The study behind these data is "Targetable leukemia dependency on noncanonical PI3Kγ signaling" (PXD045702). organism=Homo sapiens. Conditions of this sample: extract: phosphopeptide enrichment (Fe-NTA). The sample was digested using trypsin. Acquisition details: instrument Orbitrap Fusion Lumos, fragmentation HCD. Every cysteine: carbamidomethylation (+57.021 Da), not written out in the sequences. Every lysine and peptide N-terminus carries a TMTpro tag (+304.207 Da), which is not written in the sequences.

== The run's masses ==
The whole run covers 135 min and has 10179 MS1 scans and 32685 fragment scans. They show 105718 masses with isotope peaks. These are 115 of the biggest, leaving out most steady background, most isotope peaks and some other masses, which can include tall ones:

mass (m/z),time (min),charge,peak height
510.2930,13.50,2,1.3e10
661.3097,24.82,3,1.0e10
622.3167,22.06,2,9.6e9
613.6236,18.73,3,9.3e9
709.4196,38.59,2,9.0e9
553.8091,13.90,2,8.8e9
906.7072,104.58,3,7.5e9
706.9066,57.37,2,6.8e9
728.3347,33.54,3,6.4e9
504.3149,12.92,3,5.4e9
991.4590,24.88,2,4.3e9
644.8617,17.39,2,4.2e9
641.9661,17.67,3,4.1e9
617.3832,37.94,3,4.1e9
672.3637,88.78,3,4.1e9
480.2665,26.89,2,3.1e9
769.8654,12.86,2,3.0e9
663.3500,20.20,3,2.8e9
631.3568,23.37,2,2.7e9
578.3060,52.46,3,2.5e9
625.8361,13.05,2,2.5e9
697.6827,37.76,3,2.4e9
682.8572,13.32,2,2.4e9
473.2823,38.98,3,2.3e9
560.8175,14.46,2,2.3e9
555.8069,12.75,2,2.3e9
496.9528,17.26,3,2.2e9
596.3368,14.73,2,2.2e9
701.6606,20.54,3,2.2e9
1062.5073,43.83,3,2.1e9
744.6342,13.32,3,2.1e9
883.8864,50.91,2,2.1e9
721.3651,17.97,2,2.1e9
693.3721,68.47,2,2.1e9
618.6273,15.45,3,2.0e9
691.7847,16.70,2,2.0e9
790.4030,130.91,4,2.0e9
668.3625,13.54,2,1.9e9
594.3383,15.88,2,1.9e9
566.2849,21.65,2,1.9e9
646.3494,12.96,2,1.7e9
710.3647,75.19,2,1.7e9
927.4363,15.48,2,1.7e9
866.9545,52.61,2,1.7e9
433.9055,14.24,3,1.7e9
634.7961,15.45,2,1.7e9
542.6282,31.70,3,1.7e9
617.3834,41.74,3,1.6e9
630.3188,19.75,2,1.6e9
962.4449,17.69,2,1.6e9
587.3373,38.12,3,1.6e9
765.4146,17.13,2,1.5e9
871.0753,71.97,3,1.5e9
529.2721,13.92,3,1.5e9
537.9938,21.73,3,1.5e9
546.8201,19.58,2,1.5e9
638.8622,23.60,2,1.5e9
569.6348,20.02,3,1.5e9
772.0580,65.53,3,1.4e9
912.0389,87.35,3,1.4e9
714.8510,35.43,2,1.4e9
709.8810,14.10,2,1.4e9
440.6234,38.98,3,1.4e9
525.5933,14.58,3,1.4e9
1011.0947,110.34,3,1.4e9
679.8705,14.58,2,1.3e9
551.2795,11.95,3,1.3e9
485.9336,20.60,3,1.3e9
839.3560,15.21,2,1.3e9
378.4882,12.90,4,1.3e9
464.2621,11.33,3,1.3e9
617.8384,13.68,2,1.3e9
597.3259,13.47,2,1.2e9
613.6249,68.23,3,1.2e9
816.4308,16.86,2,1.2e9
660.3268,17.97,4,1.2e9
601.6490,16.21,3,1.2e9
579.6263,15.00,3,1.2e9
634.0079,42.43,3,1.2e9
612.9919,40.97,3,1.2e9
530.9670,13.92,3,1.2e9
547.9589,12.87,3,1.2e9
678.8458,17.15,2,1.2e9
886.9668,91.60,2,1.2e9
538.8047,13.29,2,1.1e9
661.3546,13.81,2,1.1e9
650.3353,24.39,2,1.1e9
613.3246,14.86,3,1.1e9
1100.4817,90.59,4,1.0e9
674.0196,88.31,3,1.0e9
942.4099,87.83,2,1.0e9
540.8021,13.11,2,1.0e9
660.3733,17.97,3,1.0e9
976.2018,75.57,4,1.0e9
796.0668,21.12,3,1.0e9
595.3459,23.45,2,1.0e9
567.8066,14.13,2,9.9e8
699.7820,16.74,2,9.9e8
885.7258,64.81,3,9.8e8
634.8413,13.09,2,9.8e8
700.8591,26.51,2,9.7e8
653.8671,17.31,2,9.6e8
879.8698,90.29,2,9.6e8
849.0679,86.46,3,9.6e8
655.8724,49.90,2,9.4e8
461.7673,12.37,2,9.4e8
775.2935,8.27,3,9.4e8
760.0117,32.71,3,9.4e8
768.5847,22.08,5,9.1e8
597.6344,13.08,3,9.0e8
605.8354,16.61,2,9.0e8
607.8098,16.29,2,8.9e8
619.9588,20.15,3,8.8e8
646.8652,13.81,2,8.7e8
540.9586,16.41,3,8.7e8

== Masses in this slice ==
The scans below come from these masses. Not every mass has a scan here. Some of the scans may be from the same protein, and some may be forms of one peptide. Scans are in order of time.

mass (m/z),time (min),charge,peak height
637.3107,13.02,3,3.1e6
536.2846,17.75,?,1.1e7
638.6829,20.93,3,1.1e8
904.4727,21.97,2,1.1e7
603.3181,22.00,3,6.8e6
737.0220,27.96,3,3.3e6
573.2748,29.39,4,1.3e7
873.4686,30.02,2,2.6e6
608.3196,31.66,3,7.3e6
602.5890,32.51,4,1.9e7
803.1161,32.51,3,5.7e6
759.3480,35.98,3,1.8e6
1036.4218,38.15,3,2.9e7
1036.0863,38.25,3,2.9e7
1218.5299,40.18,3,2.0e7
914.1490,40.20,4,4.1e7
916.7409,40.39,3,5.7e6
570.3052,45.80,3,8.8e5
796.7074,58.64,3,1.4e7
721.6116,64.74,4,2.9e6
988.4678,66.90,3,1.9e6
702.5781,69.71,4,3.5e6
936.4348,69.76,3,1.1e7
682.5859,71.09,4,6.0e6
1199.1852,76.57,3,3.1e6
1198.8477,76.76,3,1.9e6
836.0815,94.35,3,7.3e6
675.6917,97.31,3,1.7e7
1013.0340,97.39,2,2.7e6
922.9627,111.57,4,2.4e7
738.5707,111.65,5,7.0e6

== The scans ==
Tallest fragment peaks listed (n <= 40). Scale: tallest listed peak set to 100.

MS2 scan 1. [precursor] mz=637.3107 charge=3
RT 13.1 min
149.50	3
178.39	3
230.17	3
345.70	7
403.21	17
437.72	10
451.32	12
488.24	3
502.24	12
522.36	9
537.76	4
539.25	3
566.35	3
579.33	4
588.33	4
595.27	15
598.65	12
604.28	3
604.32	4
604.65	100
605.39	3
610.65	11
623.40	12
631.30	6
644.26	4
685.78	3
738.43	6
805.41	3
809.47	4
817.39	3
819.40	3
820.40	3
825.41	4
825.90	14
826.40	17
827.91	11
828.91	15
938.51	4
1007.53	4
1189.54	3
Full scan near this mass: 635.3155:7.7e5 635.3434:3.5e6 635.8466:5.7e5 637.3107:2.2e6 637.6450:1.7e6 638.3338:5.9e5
Potential peptides:
1. RNDDS(+79.97)EADTAK (confidence 99%)
Protein: Telomere-associated protein RIF1 (RIF1, Q5UIP0)
Identified fragments: 345.70 b3^2+ | 403.21 b4^2+ | 437.72 b5-H3PO4^2+ | 451.32 y1 | 502.24 b6-H3PO4^2+ | 522.36 y2 | 537.76 b7-H3PO4^2+ | 595.27 b8-H3PO4^2+ | 604.65 precursor-H3PO4^3+ | 605.39 y3-H2O | 623.40 y3 | 631.30 precursor-H2O^3+ | 644.26 b8^2+ | 685.78 b9-H2O^2+ | 738.43 y4 | 805.41 b4 | 809.47 y5 | 938.51 y6 | 1007.53 y7-H3PO4 | 1189.54 b8-H3PO4

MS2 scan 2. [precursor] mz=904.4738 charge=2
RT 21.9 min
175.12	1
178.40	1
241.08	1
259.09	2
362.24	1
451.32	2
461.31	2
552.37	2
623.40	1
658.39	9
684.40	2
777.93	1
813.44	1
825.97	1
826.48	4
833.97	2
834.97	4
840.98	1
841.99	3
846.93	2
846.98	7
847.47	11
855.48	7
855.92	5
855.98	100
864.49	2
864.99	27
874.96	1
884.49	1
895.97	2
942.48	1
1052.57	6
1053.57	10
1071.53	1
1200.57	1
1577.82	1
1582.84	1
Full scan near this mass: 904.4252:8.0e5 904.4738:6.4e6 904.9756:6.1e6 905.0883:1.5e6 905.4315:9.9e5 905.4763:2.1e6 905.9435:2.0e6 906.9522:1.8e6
Potential peptides:
1. RQS(+79.97)PEPSPVTLGR (confidence 90%)
Protein: Bromodomain adjacent to zinc finger domain protein 1A (BAZ1A, Q9NRL2)
Identified fragments: 175.12 y1 | 461.31 b1 | 658.39 b3-H3PO4 | 826.48 y8 | 855.48 precursor-H3PO4^2+ | 884.49 b5-H3PO4 | 895.97 precursor-NH3^2+ | 1052.57 y10

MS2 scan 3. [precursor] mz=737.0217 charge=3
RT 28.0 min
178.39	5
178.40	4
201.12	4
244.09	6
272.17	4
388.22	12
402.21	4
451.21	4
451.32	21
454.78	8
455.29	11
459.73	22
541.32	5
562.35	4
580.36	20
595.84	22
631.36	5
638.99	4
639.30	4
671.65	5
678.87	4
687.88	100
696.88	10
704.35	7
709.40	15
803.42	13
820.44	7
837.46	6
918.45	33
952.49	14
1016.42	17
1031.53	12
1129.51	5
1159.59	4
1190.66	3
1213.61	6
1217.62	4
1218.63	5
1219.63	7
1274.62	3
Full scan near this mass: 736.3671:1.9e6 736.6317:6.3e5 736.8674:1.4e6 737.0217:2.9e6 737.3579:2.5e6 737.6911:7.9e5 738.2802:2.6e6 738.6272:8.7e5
Potential peptides:
1. SNES(+79.97)VDIQDQEEK (confidence 60%)
2. S(+79.97)NESVDIQDQEEK (confidence 35%)
Protein: Telomere-associated protein RIF1 (RIF1, Q5UIP0)
Identified fragments for the first candidate: 244.09 internal NE | 451.32 y1 | 562.35 y2-H2O | 580.36 y2 | 709.40 y3 | 803.42 b5-H3PO4 | 820.44 y4-NH3 | 837.46 y4 | 918.45 b6-H3PO4 | 952.49 y5 | 1016.42 b6 | 1031.53 b7-H3PO4 | 1129.51 b7 | 1159.59 b8-H3PO4 | 1274.62 b9-H3PO4

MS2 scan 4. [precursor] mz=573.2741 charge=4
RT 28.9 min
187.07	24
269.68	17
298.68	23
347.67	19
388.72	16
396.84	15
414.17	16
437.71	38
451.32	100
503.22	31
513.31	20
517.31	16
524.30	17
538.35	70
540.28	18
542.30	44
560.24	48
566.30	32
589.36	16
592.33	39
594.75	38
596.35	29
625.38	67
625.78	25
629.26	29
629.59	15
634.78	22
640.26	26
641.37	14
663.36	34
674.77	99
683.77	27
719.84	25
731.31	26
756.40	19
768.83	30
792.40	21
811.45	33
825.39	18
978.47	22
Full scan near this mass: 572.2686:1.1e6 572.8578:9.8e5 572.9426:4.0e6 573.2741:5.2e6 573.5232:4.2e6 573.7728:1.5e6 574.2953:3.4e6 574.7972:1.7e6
Potential peptides:
1. RDS(+79.97)FDNCSLGESSK (confidence 98%)
Protein: Telomere-associated protein RIF1 (RIF1, Q5UIP0)
Identified fragments: 187.07 internal GE | 269.68 y2^2+ | 451.32 y1 | 503.22 b5^2+ | 538.35 y2 | 560.24 b6^2+ | 625.38 y3 | 634.78 b8-H3PO4^2+ | 640.26 b7^2+ | 674.77 b8-H2O^2+ | 683.77 b8^2+ | 719.84 b10-H3PO4^2+ | 731.31 b9-H2O^2+ | 768.83 b10^2+ | 811.45 y5

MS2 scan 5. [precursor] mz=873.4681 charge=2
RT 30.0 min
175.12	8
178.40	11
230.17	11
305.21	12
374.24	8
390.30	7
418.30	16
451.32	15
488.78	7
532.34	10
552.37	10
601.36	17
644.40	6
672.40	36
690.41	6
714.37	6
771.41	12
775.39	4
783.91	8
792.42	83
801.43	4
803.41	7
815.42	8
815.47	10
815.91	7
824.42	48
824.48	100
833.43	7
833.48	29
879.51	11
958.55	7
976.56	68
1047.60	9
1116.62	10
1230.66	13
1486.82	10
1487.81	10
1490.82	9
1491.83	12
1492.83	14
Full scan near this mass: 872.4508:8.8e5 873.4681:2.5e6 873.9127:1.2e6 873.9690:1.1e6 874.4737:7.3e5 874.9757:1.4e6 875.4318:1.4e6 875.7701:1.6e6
Potential peptides:
1. INS(+79.97)APPTETK (confidence 99%)
Protein: Bromodomain adjacent to zinc finger domain protein 1A (BAZ1A, Q9NRL2)
Identified fragments: 305.21 cleaved tag | 390.30 a1 | 418.30 b1 | 451.32 y1 | 488.78 y6^2+ | 532.34 b2 | 552.37 y2 | 601.36 b3-H3PO4 | 672.40 b4-H3PO4 | 824.48 precursor-H3PO4^2+ | 879.51 y5 | 958.55 y6-H2O | 976.56 y6 | 1047.60 y7 | 1116.62 y8-H3PO4 | 1230.66 y9-H3PO4

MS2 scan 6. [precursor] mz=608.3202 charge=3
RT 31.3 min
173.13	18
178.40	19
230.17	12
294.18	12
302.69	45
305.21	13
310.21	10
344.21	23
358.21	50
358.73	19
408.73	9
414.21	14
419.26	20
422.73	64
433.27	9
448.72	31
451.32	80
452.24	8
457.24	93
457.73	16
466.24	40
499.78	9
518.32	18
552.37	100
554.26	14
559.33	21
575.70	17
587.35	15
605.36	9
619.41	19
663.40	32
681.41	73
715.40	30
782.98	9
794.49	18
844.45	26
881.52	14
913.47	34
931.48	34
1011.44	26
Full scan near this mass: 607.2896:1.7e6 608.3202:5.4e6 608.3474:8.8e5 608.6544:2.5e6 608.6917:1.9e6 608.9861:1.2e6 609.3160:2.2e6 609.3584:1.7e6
Potential peptides:
1. NVS(+79.97)QESLETK (confidence 99%)
Protein: Telomere-associated protein RIF1 (RIF1, Q5UIP0)
Identified fragments: 305.21 cleaved tag | 419.26 b1 | 451.32 y1 | 518.32 b2 | 552.37 y2 | 587.35 b3-H3PO4 | 663.40 y3-H2O | 681.41 y3 | 715.40 b4-H3PO4 | 794.49 y4 | 844.45 b5-H3PO4 | 881.52 y5 | 931.48 b6-H3PO4 | 1011.44 b6-H2O

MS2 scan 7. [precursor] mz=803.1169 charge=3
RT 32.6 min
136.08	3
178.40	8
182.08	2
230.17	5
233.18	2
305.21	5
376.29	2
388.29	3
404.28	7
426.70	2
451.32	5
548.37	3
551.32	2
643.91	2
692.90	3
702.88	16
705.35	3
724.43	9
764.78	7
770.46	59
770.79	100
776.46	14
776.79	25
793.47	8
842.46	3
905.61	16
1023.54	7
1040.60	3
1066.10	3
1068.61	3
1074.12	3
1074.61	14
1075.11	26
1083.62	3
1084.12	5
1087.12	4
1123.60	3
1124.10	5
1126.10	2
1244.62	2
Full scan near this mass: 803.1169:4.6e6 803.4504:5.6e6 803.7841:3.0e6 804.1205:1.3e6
Potential peptides:
1. VKS(+79.97)PQRPSDWSK (confidence 90%)
Protein: Telomere-associated protein RIF1 (RIF1, Q5UIP0)
Identified fragments: 305.21 cleaved tag | 376.29 a1 | 404.28 b1 | 451.32 y1 | 643.91 b6-H3PO4^2+ | 692.90 b6^2+ | 702.88 y9^2+ | 724.43 y3 | 770.46 precursor-H3PO4^3+ | 770.79 precursor-H3PO4^3+ iso1 | 793.47 b9-H3PO4^2+ | 842.46 b9^2+ | 905.61 b3-H3PO4 | 1023.54 y6 | 1083.62 b4-NH3

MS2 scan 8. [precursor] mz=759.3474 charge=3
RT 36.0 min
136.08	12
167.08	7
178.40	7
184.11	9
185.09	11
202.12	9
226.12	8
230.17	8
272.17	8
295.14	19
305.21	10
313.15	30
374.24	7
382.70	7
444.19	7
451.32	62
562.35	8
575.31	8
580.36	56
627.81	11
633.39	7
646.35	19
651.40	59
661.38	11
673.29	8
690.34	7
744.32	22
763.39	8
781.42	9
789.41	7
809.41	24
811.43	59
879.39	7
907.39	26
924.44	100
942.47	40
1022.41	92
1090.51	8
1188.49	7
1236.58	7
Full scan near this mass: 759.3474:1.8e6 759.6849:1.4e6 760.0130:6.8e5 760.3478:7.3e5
Potential peptides:
1. S(+79.97)SNAYDPSQMCAEK (confidence 75%)
2. SS(+79.97)NAYDPSQMCAEK (confidence 20%)
Protein: Bromodomain adjacent to zinc finger domain protein 1A (BAZ1A, Q9NRL2)
Identified fragments for the first candidate: 136.08 Imm-Y | 167.08 internal PS-H2O | 185.09 internal PS | 295.14 internal PSQ-H2O | 305.21 cleaved tag | 313.15 internal PSQ | 444.19 internal PSQM | 451.32 y1 | 562.35 y2-H2O | 575.31 b3-H3PO4 | 580.36 y2 | 627.81 y8^2+ | 633.39 y3-H2O | 646.35 b4-H3PO4 | 651.40 y3 | 673.29 b3 | 744.32 b4 | 809.41 b5-H3PO4 | 811.43 y4 | 879.39 a5 | 907.39 b5 | 924.44 b6-H3PO4 | 942.47 y5 | 1022.41 b6 | 1188.49 b8-H2O | 1236.58 b9-H3PO4

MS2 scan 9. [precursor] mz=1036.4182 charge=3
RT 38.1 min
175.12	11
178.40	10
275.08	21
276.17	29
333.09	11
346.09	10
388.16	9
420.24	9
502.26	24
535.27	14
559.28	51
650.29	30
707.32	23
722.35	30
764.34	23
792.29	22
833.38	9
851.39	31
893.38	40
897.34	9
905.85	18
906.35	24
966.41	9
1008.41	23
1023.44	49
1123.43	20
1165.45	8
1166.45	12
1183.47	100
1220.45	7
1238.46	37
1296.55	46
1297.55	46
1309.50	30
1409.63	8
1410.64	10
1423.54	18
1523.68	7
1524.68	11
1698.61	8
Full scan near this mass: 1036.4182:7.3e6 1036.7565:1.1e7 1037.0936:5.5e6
Potential peptides:
1. DDDGGEDDDANCNLICGDEYGPETR picked at isotope +1 (confidence 85%)
Protein: ATP-dependent RNA helicase A (DHX9, Q08211)
Identified fragments: 175.12 y1 | 275.08 internal NC | 276.17 y2 | 333.09 internal CGD | 346.09 internal DDD | 388.16 internal CNL | 420.24 b1 | 502.26 y4 | 535.27 b2 | 559.28 y5 | 650.29 b3 | 707.32 b4 | 722.35 y6 | 764.34 b5 | 833.38 y7-H2O | 851.39 y7 | 893.38 b6 | 966.41 y8 | 1008.41 b7 | 1023.44 y9 | 1123.43 b8 | 1165.45 y10-H2O | 1166.45 y10-NH3 | 1183.47 y10 | 1220.45 b9-H2O | 1238.46 b9 | 1296.55 y11 | 1297.55 y11 iso1 | 1309.50 b10 | 1409.63 y12 | 1410.64 y12 iso1 | 1423.54 b11 | 1523.68 y13 | 1524.68 y13 iso1

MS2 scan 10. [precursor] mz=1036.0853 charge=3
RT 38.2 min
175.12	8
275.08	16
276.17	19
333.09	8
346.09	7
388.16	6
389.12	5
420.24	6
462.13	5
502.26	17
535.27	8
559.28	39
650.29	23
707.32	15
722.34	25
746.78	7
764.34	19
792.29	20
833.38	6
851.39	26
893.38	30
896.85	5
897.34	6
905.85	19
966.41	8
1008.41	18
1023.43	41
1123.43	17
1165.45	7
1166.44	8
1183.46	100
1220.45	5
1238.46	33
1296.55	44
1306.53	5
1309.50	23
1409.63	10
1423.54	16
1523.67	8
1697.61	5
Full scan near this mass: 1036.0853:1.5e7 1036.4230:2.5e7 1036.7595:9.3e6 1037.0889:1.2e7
Potential peptides:
1. DDDGGEDDDANCNLICGDEYGPETR (confidence 99%)
Protein: ATP-dependent RNA helicase A (DHX9, Q08211)
Identified fragments: 175.12 y1 | 275.08 internal NC | 276.17 y2 | 333.09 internal CGD | 346.09 internal DDD | 388.16 internal CNL | 389.12 internal NCN | 420.24 b1 | 462.13 internal CGDE | 502.26 y4 | 535.27 b2 | 559.28 y5 | 650.29 b3 | 707.32 b4 | 722.34 y6 | 764.34 b5 | 833.38 y7-H2O | 851.39 y7 | 893.38 b6 | 966.41 y8 | 1008.41 b7 | 1023.43 y9 | 1123.43 b8 | 1165.45 y10-H2O | 1166.44 y10-NH3 | 1183.46 y10 | 1220.45 b9-H2O | 1238.46 b9 | 1296.55 y11 | 1309.50 b10 | 1409.63 y12 | 1423.54 b11 | 1523.67 y13 | 1697.61 b13

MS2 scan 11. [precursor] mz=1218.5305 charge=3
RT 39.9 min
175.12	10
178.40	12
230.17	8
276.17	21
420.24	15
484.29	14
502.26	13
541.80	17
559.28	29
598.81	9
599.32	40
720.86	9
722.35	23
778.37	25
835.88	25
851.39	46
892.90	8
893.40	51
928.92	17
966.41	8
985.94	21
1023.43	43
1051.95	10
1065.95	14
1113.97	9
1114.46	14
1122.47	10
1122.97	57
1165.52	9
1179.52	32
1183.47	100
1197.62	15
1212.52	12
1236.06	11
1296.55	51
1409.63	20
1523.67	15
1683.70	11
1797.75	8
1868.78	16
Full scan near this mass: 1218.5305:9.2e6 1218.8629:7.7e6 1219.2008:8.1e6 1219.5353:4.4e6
Relative to scan 10, the neutral mass is about 547.34 Da heavier. Shared peaks include that scan's y6, y7, y8, y9, y10, y11, y12 and y13. Moved by the same mass: that scan's b3 to 1197.62 (b5 here).
Potential peptides:
1. DKDDDGGEDDDANCNLICGDEYGPETR (confidence 99%)
Protein: ATP-dependent RNA helicase A (DHX9, Q08211)
Identified fragments: 175.12 y1 | 276.17 y2 | 420.24 b1 | 484.29 b3^2+ | 502.26 y4 | 541.80 b4^2+ | 559.28 y5 | 599.32 b5^2+ | 720.86 b8^2+ | 722.35 y6 | 778.37 b9^2+ | 835.88 b10^2+ | 851.39 y7 | 893.40 b11^2+ | 928.92 b12^2+ | 966.41 y8 | 985.94 b13^2+ | 1023.43 y9 | 1065.95 b14^2+ | 1113.97 b15-H2O^2+ | 1114.46 b15-NH3^2+ | 1122.97 b15^2+ | 1179.52 b16^2+ | 1183.47 y10 | 1197.62 b5 | 1212.52 precursor-H2O^3+ | 1236.06 b17^2+ | 1296.55 y11 | 1409.63 y12 | 1523.67 y13 | 1683.70 y14 | 1797.75 y15 | 1868.78 y16

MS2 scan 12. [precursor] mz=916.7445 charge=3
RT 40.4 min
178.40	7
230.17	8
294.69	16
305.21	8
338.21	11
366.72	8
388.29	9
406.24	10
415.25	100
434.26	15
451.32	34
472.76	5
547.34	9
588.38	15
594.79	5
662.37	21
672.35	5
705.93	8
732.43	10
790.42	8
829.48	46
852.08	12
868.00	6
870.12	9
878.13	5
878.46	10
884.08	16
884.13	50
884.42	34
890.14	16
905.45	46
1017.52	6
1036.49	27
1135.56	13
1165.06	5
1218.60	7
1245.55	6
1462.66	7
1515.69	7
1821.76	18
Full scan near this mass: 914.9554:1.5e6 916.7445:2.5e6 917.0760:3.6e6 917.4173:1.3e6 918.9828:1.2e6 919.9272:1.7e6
Potential peptides:
1. ELDQDMVT(+79.97)EDEDDPGSHK (confidence 99%)
Protein: Bromodomain adjacent to zinc finger domain protein 1A (BAZ1A, Q9NRL2)
Identified fragments: 294.69 y2^2+ | 305.21 cleaved tag | 338.21 y3^2+ | 366.72 y4^2+ | 406.24 y5-H2O^2+ | 415.25 y5^2+ | 434.26 b1 | 451.32 y1 | 472.76 y6^2+ | 547.34 b2 | 588.38 y2 | 594.79 y8^2+ | 662.37 b3 | 732.43 y4 | 790.42 b4 | 829.48 y5 | 884.08 precursor-H3PO4^3+ | 884.42 precursor-H3PO4^3+ iso1 | 905.45 b5 | 1036.49 b6 | 1135.56 b7 | 1218.60 b8-H3PO4 | 1462.66 b10-H3PO4 | 1515.69 y11-H3PO4 | 1821.76 b13-H3PO4

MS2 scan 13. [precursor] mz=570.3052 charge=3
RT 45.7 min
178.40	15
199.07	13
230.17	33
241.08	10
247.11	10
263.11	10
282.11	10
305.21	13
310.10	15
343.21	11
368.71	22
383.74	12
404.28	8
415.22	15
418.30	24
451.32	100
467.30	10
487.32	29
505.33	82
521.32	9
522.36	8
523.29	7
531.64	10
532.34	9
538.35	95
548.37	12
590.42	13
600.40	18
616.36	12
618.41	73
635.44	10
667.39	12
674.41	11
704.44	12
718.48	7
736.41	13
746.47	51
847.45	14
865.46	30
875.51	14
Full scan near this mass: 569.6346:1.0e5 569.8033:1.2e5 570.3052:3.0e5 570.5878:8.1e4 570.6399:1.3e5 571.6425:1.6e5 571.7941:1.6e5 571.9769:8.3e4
Potential peptides:
1. LSLQES(+79.97)ESK (confidence 99%)
Protein: Bromodomain adjacent to zinc finger domain protein 1A (BAZ1A, Q9NRL2)
Identified fragments: 305.21 cleaved tag | 368.71 y4-H3PO4^2+ | 418.30 b1 | 451.32 y1 | 487.32 b2-H2O | 505.33 b2 | 538.35 y2 | 590.42 a3 | 600.40 b3-H2O | 618.41 b3 | 667.39 y3 | 718.48 a4 | 736.41 y4-H3PO4 | 746.47 b4 | 865.46 y5-H3PO4 | 875.51 b5

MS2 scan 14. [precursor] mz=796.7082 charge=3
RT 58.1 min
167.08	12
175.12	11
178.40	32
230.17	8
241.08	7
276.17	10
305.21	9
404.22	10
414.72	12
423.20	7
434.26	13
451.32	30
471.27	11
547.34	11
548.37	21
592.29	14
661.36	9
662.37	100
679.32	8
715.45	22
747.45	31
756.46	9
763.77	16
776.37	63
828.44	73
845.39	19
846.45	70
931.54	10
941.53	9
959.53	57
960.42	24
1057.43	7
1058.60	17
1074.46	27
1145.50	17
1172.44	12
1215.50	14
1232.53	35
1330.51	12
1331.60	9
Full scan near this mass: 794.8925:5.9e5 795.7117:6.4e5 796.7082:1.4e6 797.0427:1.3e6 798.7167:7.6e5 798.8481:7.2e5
Potential peptides:
1. ELDPSLVSANDS(+79.97)PSGMQTR (confidence 99%)
Protein: Telomere-associated protein RIF1 (RIF1, Q5UIP0)
Identified fragments: 175.12 y1 | 276.17 y2 | 305.21 cleaved tag | 404.22 y3 | 423.20 y8-H3PO4^2+ | 434.26 b1 | 547.34 b2 | 592.29 y5 | 662.37 b3 | 679.32 y6 | 776.37 y7 | 828.44 b5-H2O | 845.39 y8-H3PO4 | 846.45 b5 | 931.54 a6 | 941.53 b6-H2O | 959.53 b6 | 960.42 y9-H3PO4 | 1058.60 b7 | 1074.46 y10-H3PO4 | 1145.50 y11-H3PO4 | 1172.44 y10 | 1232.53 y12-H3PO4 | 1330.51 y12 | 1331.60 y13-H3PO4

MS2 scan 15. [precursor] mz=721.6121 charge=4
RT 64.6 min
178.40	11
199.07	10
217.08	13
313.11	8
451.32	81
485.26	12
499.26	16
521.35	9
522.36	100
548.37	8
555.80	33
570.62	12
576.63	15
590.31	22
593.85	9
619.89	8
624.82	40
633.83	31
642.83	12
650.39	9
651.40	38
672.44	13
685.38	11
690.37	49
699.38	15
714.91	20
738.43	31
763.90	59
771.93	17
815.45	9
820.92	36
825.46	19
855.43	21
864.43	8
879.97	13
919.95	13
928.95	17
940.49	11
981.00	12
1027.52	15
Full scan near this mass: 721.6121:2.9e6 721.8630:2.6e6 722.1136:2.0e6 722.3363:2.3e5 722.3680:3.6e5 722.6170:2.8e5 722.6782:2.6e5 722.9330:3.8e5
Potential peptides:
1. RAS(+79.97)QGLLSSIENSESDSSEAK (confidence 90%)
2. RASQGLLS(+79.97)SIENSESDSSEAK (confidence 5%)
Protein: Telomere-associated protein RIF1 (RIF1, Q5UIP0)
Identified fragments for the first candidate: 199.07 internal SE-H2O | 217.08 internal SE | 451.32 y1 | 499.26 b6^2+ | 522.36 y2 | 555.80 b7^2+ | 590.31 b8-H2O^2+ | 593.85 b9-H3PO4^2+ | 633.83 b9-H2O^2+ | 642.83 b9^2+ | 650.39 b10-H3PO4^2+ | 651.40 y3 | 690.37 b10-H2O^2+ | 699.38 b10^2+ | 714.91 b11-H3PO4^2+ | 738.43 y4 | 763.90 b11^2+ | 771.93 b12-H3PO4^2+ | 815.45 b13-H3PO4^2+ | 820.92 b12^2+ | 825.46 y5 | 855.43 b13-H2O^2+ | 864.43 b13^2+ | 879.97 b14-H3PO4^2+ | 919.95 b14-H2O^2+ | 928.95 b14^2+ | 940.49 y6 | 981.00 b16-H3PO4^2+ | 1027.52 y7

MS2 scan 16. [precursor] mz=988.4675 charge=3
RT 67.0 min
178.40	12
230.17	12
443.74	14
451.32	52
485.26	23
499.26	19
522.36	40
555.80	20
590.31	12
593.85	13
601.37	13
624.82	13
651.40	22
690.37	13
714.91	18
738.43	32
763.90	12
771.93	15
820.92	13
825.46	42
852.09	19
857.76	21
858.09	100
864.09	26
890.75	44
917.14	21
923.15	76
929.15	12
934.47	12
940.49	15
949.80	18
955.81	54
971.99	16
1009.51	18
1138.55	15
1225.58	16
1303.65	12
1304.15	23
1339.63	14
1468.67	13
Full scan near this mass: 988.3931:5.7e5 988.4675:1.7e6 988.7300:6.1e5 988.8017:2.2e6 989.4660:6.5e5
Relative to scan 15, this peptide measures about 79.96 Da heavier. Recurring here: scan 15's b11^2+, b12^2+, y1, y2, y3, y4, y5 and y6.
Potential peptides:
1. RAS(+79.97)QGLLSSIENSES(+79.97)DSSEAK (confidence 90%)
Protein: Telomere-associated protein RIF1 (RIF1, Q5UIP0)
Identified fragments: 451.32 y1 | 499.26 b6^2+ | 522.36 y2 | 555.80 b7^2+ | 590.31 b8-H2O^2+ | 593.85 b9-H3PO4^2+ | 601.37 b3-H3PO4 | 651.40 y3 | 690.37 b10-H2O^2+ | 714.91 b11-H3PO4^2+ | 738.43 y4 | 763.90 b11^2+ | 771.93 b12-H3PO4^2+ | 820.92 b12^2+ | 825.46 y5 | 940.49 y6 | 955.81 precursor-H3PO4^3+ | 1009.51 y7-H3PO4 | 1138.55 y8-H3PO4 | 1225.58 y9-H3PO4 | 1339.63 y10-H3PO4 | 1468.67 y11-H3PO4

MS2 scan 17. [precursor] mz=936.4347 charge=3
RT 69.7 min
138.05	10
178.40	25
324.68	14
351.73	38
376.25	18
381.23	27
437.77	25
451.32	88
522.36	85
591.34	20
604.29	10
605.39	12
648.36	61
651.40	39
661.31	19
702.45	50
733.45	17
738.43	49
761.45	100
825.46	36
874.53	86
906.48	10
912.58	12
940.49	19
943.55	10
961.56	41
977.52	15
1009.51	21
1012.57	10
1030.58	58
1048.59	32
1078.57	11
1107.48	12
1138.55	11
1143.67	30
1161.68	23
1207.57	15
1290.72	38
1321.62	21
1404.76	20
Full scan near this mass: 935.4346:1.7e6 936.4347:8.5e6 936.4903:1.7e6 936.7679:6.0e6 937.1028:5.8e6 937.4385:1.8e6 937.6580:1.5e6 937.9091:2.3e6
Relative to scan 15, this peptide measures about 76.14 Da lighter. The peaks in common include scan 15's y1, y2, y3, y4, y5 and y6.
Potential peptides:
1. ASQGLLSSIENS(+79.97)ES(+79.97)DSSEAK (confidence 99%)
Protein: Telomere-associated protein RIF1 (RIF1, Q5UIP0)
Identified fragments: 376.25 b1 | 451.32 y1 | 522.36 y2 | 591.34 b3 | 648.36 b4 | 651.40 y3 | 733.45 a5 | 738.43 y4 | 761.45 b5 | 825.46 y5 | 874.53 b6 | 940.49 y6 | 943.55 b7-H2O | 961.56 b7 | 1009.51 y7-H3PO4 | 1030.58 b8-H2O | 1048.59 b8 | 1107.48 y7 | 1138.55 y8-H3PO4 | 1143.67 b9-H2O | 1161.68 b9 | 1290.72 b10 | 1404.76 b11

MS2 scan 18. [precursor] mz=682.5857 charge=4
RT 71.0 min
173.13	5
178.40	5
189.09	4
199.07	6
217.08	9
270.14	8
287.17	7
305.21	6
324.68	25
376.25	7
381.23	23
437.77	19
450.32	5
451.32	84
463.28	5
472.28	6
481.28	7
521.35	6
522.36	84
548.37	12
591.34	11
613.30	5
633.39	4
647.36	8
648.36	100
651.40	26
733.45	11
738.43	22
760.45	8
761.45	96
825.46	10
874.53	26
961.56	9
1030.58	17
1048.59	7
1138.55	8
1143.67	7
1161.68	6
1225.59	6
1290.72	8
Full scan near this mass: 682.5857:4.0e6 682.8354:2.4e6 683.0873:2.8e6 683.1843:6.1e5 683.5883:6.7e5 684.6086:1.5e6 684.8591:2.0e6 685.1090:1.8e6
Against scan 17, this peptide measures about 79.97 Da lighter. Shared peaks include that scan's b8, b9, b10, y1, y2, y3, y4 and y5.
Potential peptides:
1. ASQGLLSSIENSES(+79.97)DSSEAK (confidence 60%)
2. ASQGLLSSIENS(+79.97)ESDSSEAK (confidence 35%)
Protein: Telomere-associated protein RIF1 (RIF1, Q5UIP0)
Identified fragments for the first candidate: 189.09 internal SE-CO | 199.07 internal SE-H2O | 217.08 internal SE | 305.21 cleaved tag | 376.25 b1 | 451.32 y1 | 463.28 b2 | 522.36 y2 | 591.34 b3 | 613.30 y9-H3PO4^2+ | 633.39 y3-H2O | 648.36 b4 | 651.40 y3 | 733.45 a5 | 738.43 y4 | 761.45 b5 | 825.46 y5 | 874.53 b6 | 961.56 b7 | 1030.58 b8-H2O | 1048.59 b8 | 1138.55 y8-H3PO4 | 1143.67 b9-H2O | 1161.68 b9 | 1225.59 y9-H3PO4 | 1290.72 b10

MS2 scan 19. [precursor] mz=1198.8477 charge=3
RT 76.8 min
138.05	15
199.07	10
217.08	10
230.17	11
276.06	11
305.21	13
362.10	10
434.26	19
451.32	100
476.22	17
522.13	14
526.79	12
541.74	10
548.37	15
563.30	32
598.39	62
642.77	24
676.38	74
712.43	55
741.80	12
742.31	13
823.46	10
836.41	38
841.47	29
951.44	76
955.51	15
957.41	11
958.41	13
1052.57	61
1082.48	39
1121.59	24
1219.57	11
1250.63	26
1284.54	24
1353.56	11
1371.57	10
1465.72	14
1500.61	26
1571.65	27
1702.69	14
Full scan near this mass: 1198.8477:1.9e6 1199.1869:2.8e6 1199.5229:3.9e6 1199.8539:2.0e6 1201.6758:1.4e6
Potential peptides:
1. EEICDMDSSEAMSLESQES(+79.97)PNENFK (confidence 90%)
Protein: Telomere-associated protein RIF1 (RIF1, Q5UIP0)
Identified fragments: 199.07 internal SE-H2O | 217.08 internal SE | 276.06 internal CD | 305.21 cleaved tag | 362.10 internal DMD | 434.26 b1 | 451.32 y1 | 522.13 internal CDMD | 526.79 y6^2+ | 563.30 b2 | 598.39 y2 | 676.38 b3 | 712.43 y3 | 823.46 y4-H2O | 836.41 b4 | 841.47 y4 | 951.44 b5 | 955.51 y5 | 1052.57 y6 | 1082.48 b6 | 1121.59 y7-H3PO4 | 1219.57 y7 | 1250.63 y8-H3PO4 | 1284.54 b8 | 1353.56 b9-H2O | 1371.57 b9 | 1465.72 y10-H3PO4 | 1500.61 b10 | 1571.65 b11 | 1702.69 b12

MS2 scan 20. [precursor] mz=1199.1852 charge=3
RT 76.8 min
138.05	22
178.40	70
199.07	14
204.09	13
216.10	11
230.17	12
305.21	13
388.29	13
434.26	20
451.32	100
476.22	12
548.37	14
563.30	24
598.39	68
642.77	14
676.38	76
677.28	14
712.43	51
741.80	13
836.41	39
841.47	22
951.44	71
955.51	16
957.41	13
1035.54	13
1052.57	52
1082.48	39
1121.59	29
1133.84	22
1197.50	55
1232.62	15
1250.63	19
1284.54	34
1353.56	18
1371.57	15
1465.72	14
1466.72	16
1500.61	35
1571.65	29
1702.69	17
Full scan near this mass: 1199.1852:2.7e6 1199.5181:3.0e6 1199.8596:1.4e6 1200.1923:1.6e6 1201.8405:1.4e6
Potential peptides:
1. EEICDMDSSEAMSLESQES(+79.97)PNENFK picked at isotope +1 (confidence 95%)
Protein: Telomere-associated protein RIF1 (RIF1, Q5UIP0)
Identified fragments: 216.10 internal SQ | 305.21 cleaved tag | 434.26 b1 | 451.32 y1 | 563.30 b2 | 598.39 y2 | 676.38 b3 | 712.43 y3 | 836.41 b4 | 841.47 y4 | 951.44 b5 | 955.51 y5 | 1035.54 y6-NH3 | 1052.57 y6 | 1082.48 b6 | 1121.59 y7-H3PO4 | 1197.50 b7 | 1250.63 y8-H3PO4 | 1284.54 b8 | 1353.56 b9-H2O | 1371.57 b9 | 1465.72 y10-H3PO4 | 1466.72 y10-H3PO4 iso1 | 1500.61 b10 | 1571.65 b11 | 1702.69 b12

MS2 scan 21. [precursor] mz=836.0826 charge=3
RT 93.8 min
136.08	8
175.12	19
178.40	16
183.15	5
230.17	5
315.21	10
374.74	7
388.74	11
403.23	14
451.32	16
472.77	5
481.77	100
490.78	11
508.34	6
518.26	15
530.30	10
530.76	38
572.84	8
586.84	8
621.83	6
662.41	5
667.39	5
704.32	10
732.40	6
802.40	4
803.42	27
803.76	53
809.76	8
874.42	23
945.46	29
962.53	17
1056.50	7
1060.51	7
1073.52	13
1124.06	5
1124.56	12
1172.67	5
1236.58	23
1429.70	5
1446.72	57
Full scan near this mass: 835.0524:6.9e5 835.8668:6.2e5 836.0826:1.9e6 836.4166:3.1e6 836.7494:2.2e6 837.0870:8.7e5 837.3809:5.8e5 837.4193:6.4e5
Potential peptides:
1. RVS(+79.97)FADPIYQAGLADDIDR (confidence 99%)
Protein: Telomere-associated protein RIF1 (RIF1, Q5UIP0)
Identified fragments: 136.08 Imm-Y | 175.12 y1 | 315.21 b3-H3PO4^2+ | 388.74 b4-H3PO4^2+ | 403.23 y3 | 481.77 b6-H3PO4^2+ | 518.26 y4 | 530.30 b7-H3PO4^2+ | 530.76 b6^2+ | 586.84 b8-H3PO4^2+ | 704.32 y6 | 732.40 b10-H3PO4^2+ | 803.42 precursor-H3PO4^3+ | 803.76 precursor-H3PO4^3+ iso1 | 874.42 y8 | 945.46 y9 | 962.53 b6-H3PO4 | 1056.50 y10-NH3 | 1060.51 b6 | 1073.52 y10 | 1172.67 b8-H3PO4 | 1236.58 y11 | 1429.70 y13-NH3 | 1446.72 y13

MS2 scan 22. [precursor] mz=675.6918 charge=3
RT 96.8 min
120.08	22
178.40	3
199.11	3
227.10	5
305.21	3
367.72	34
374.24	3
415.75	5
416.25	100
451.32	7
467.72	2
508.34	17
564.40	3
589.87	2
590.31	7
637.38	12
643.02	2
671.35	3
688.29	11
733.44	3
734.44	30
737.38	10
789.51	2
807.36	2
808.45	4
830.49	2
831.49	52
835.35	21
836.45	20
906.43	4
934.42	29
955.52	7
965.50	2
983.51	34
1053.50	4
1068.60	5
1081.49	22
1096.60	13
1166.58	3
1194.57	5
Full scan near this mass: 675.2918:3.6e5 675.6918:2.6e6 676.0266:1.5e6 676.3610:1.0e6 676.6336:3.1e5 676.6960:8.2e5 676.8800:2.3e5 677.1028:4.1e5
Potential peptides:
1. S(+79.97)TDFVFIPPEGK (confidence 85%)
2. ST(+79.97)DFVFIPPEGK (confidence 10%)
Protein: Telomere-associated protein RIF1 (RIF1, Q5UIP0)
Identified fragments for the first candidate: 120.08 Imm-F | 199.11 internal PE-CO | 227.10 internal PE | 305.21 cleaved tag | 367.72 y4^2+ | 416.25 y5^2+ | 451.32 y1 | 508.34 y2 | 590.31 b3-H3PO4 | 637.38 y3 | 688.29 b3 | 734.44 y4 | 737.38 b4-H3PO4 | 807.36 a4 | 831.49 y5 | 835.35 b4 | 836.45 b5-H3PO4 | 906.43 a5 | 934.42 b5 | 983.51 b6-H3PO4 | 1053.50 a6 | 1081.49 b6 | 1096.60 b7-H3PO4 | 1166.58 a7 | 1194.57 b7

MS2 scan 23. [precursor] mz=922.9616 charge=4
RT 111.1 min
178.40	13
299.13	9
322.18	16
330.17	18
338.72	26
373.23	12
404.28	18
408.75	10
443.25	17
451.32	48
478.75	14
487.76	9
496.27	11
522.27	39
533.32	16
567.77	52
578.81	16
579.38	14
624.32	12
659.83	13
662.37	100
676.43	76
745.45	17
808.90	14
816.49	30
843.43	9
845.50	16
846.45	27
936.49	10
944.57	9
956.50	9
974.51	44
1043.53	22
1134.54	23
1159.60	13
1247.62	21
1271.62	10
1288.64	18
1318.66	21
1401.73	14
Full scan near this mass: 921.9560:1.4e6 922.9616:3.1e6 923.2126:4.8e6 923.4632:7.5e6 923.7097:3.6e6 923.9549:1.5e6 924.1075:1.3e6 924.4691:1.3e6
Potential peptides:
1. VEEPSQCLASGTAISELIIEDNNAS(+79.97)PQK (confidence 99%)
Protein: Telomere-associated protein RIF1 (RIF1, Q5UIP0)
Identified fragments: 330.17 internal ISE | 338.72 y3^2+ | 373.23 y4-H3PO4^2+ | 404.28 b1 | 408.75 y5-H3PO4^2+ | 443.25 internal ISEL | 451.32 y1 | 533.32 b2 | 579.38 y2 | 662.37 b3 | 676.43 y3 | 745.45 y4-H3PO4 | 816.49 y5-H3PO4 | 843.43 y4 | 846.45 b5 | 956.50 b6-H2O | 974.51 b6 | 1134.54 b7 | 1159.60 y8-H3PO4 | 1247.62 b8 | 1288.64 y9-H3PO4 | 1318.66 b9 | 1401.73 y10-H3PO4

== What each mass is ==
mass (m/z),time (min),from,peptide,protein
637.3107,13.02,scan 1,RNDDS(+79.97)EADTAK,RIF1
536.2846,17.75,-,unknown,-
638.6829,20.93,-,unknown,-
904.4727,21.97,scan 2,RQS(+79.97)PEPSPVTLGR,BAZ1A
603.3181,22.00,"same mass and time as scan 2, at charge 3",RQS(+79.97)PEPSPVTLGR,BAZ1A
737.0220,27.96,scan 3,SNES(+79.97)VDIQDQEEK (site uncertain),RIF1
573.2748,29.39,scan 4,RDS(+79.97)FDNCSLGESSK,RIF1
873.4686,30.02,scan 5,INS(+79.97)APPTETK,BAZ1A
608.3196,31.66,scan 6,NVS(+79.97)QESLETK,RIF1
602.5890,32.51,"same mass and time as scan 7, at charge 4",VKS(+79.97)PQRPSDWSK,RIF1
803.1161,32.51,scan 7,VKS(+79.97)PQRPSDWSK,RIF1
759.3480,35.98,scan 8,S(+79.97)SNAYDPSQMCAEK (site uncertain),BAZ1A
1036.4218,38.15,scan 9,DDDGGEDDDANCNLICGDEYGPETR picked at isotope +1,DHX9
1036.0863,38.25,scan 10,DDDGGEDDDANCNLICGDEYGPETR,DHX9
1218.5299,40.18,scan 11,DKDDDGGEDDDANCNLICGDEYGPETR,DHX9
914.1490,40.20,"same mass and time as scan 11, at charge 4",DKDDDGGEDDDANCNLICGDEYGPETR,DHX9
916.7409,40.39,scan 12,ELDQDMVT(+79.97)EDEDDPGSHK,BAZ1A
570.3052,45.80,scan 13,LSLQES(+79.97)ESK,BAZ1A
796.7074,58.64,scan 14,ELDPSLVSANDS(+79.97)PSGMQTR,RIF1
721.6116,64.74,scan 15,RAS(+79.97)QGLLSSIENSESDSSEAK (site uncertain),RIF1
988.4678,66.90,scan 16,RAS(+79.97)QGLLSSIENSES(+79.97)DSSEAK,RIF1
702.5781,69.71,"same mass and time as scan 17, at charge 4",ASQGLLSSIENS(+79.97)ES(+79.97)DSSEAK,RIF1
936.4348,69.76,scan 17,ASQGLLSSIENS(+79.97)ES(+79.97)DSSEAK,RIF1
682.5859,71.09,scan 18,ASQGLLSSIENSES(+79.97)DSSEAK (site uncertain),RIF1
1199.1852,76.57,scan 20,EEICDMDSSEAMSLESQES(+79.97)PNENFK picked at isotope +1,RIF1
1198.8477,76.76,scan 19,EEICDMDSSEAMSLESQES(+79.97)PNENFK,RIF1
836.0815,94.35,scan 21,RVS(+79.97)FADPIYQAGLADDIDR,RIF1
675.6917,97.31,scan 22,S(+79.97)TDFVFIPPEGK (site uncertain),RIF1
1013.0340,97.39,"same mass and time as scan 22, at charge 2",S(+79.97)TDFVFIPPEGK (site uncertain),RIF1
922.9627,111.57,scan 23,VEEPSQCLASGTAISELIIEDNNAS(+79.97)PQK,RIF1
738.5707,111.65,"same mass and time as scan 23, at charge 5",VEEPSQCLASGTAISELIIEDNNAS(+79.97)PQK,RIF1

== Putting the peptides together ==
- Scans 1, 3, 4, 6, 7, 14, 15, 16, 17, 18, 19, 20, 21, 22 and 23: 12 peptides of Telomere-associated protein RIF1 (RIF1, Q5UIP0). These scans cover residues 780-791, 1046-1057, 1540-1560, 1576-1588, 1686-1699, 1836-1860, 1871-1880, 1948-1958, 2120-2147, 2150-2168 and 2203-2221 of its 2472 residues.
- Scans 2, 5, 8, 12 and 13: 5 peptides of Bromodomain adjacent to zinc finger domain protein 1A (BAZ1A, Q9NRL2). These scans cover residues 724-741, 960-973, 1318-1327, 1397-1405 and 1411-1423 of its 1556 residues.
- Scans 9, 10 and 11: 2 peptides of ATP-dependent RNA helicase A (DHX9, Q08211). These scans cover residues 595-621 of its 1270 residues.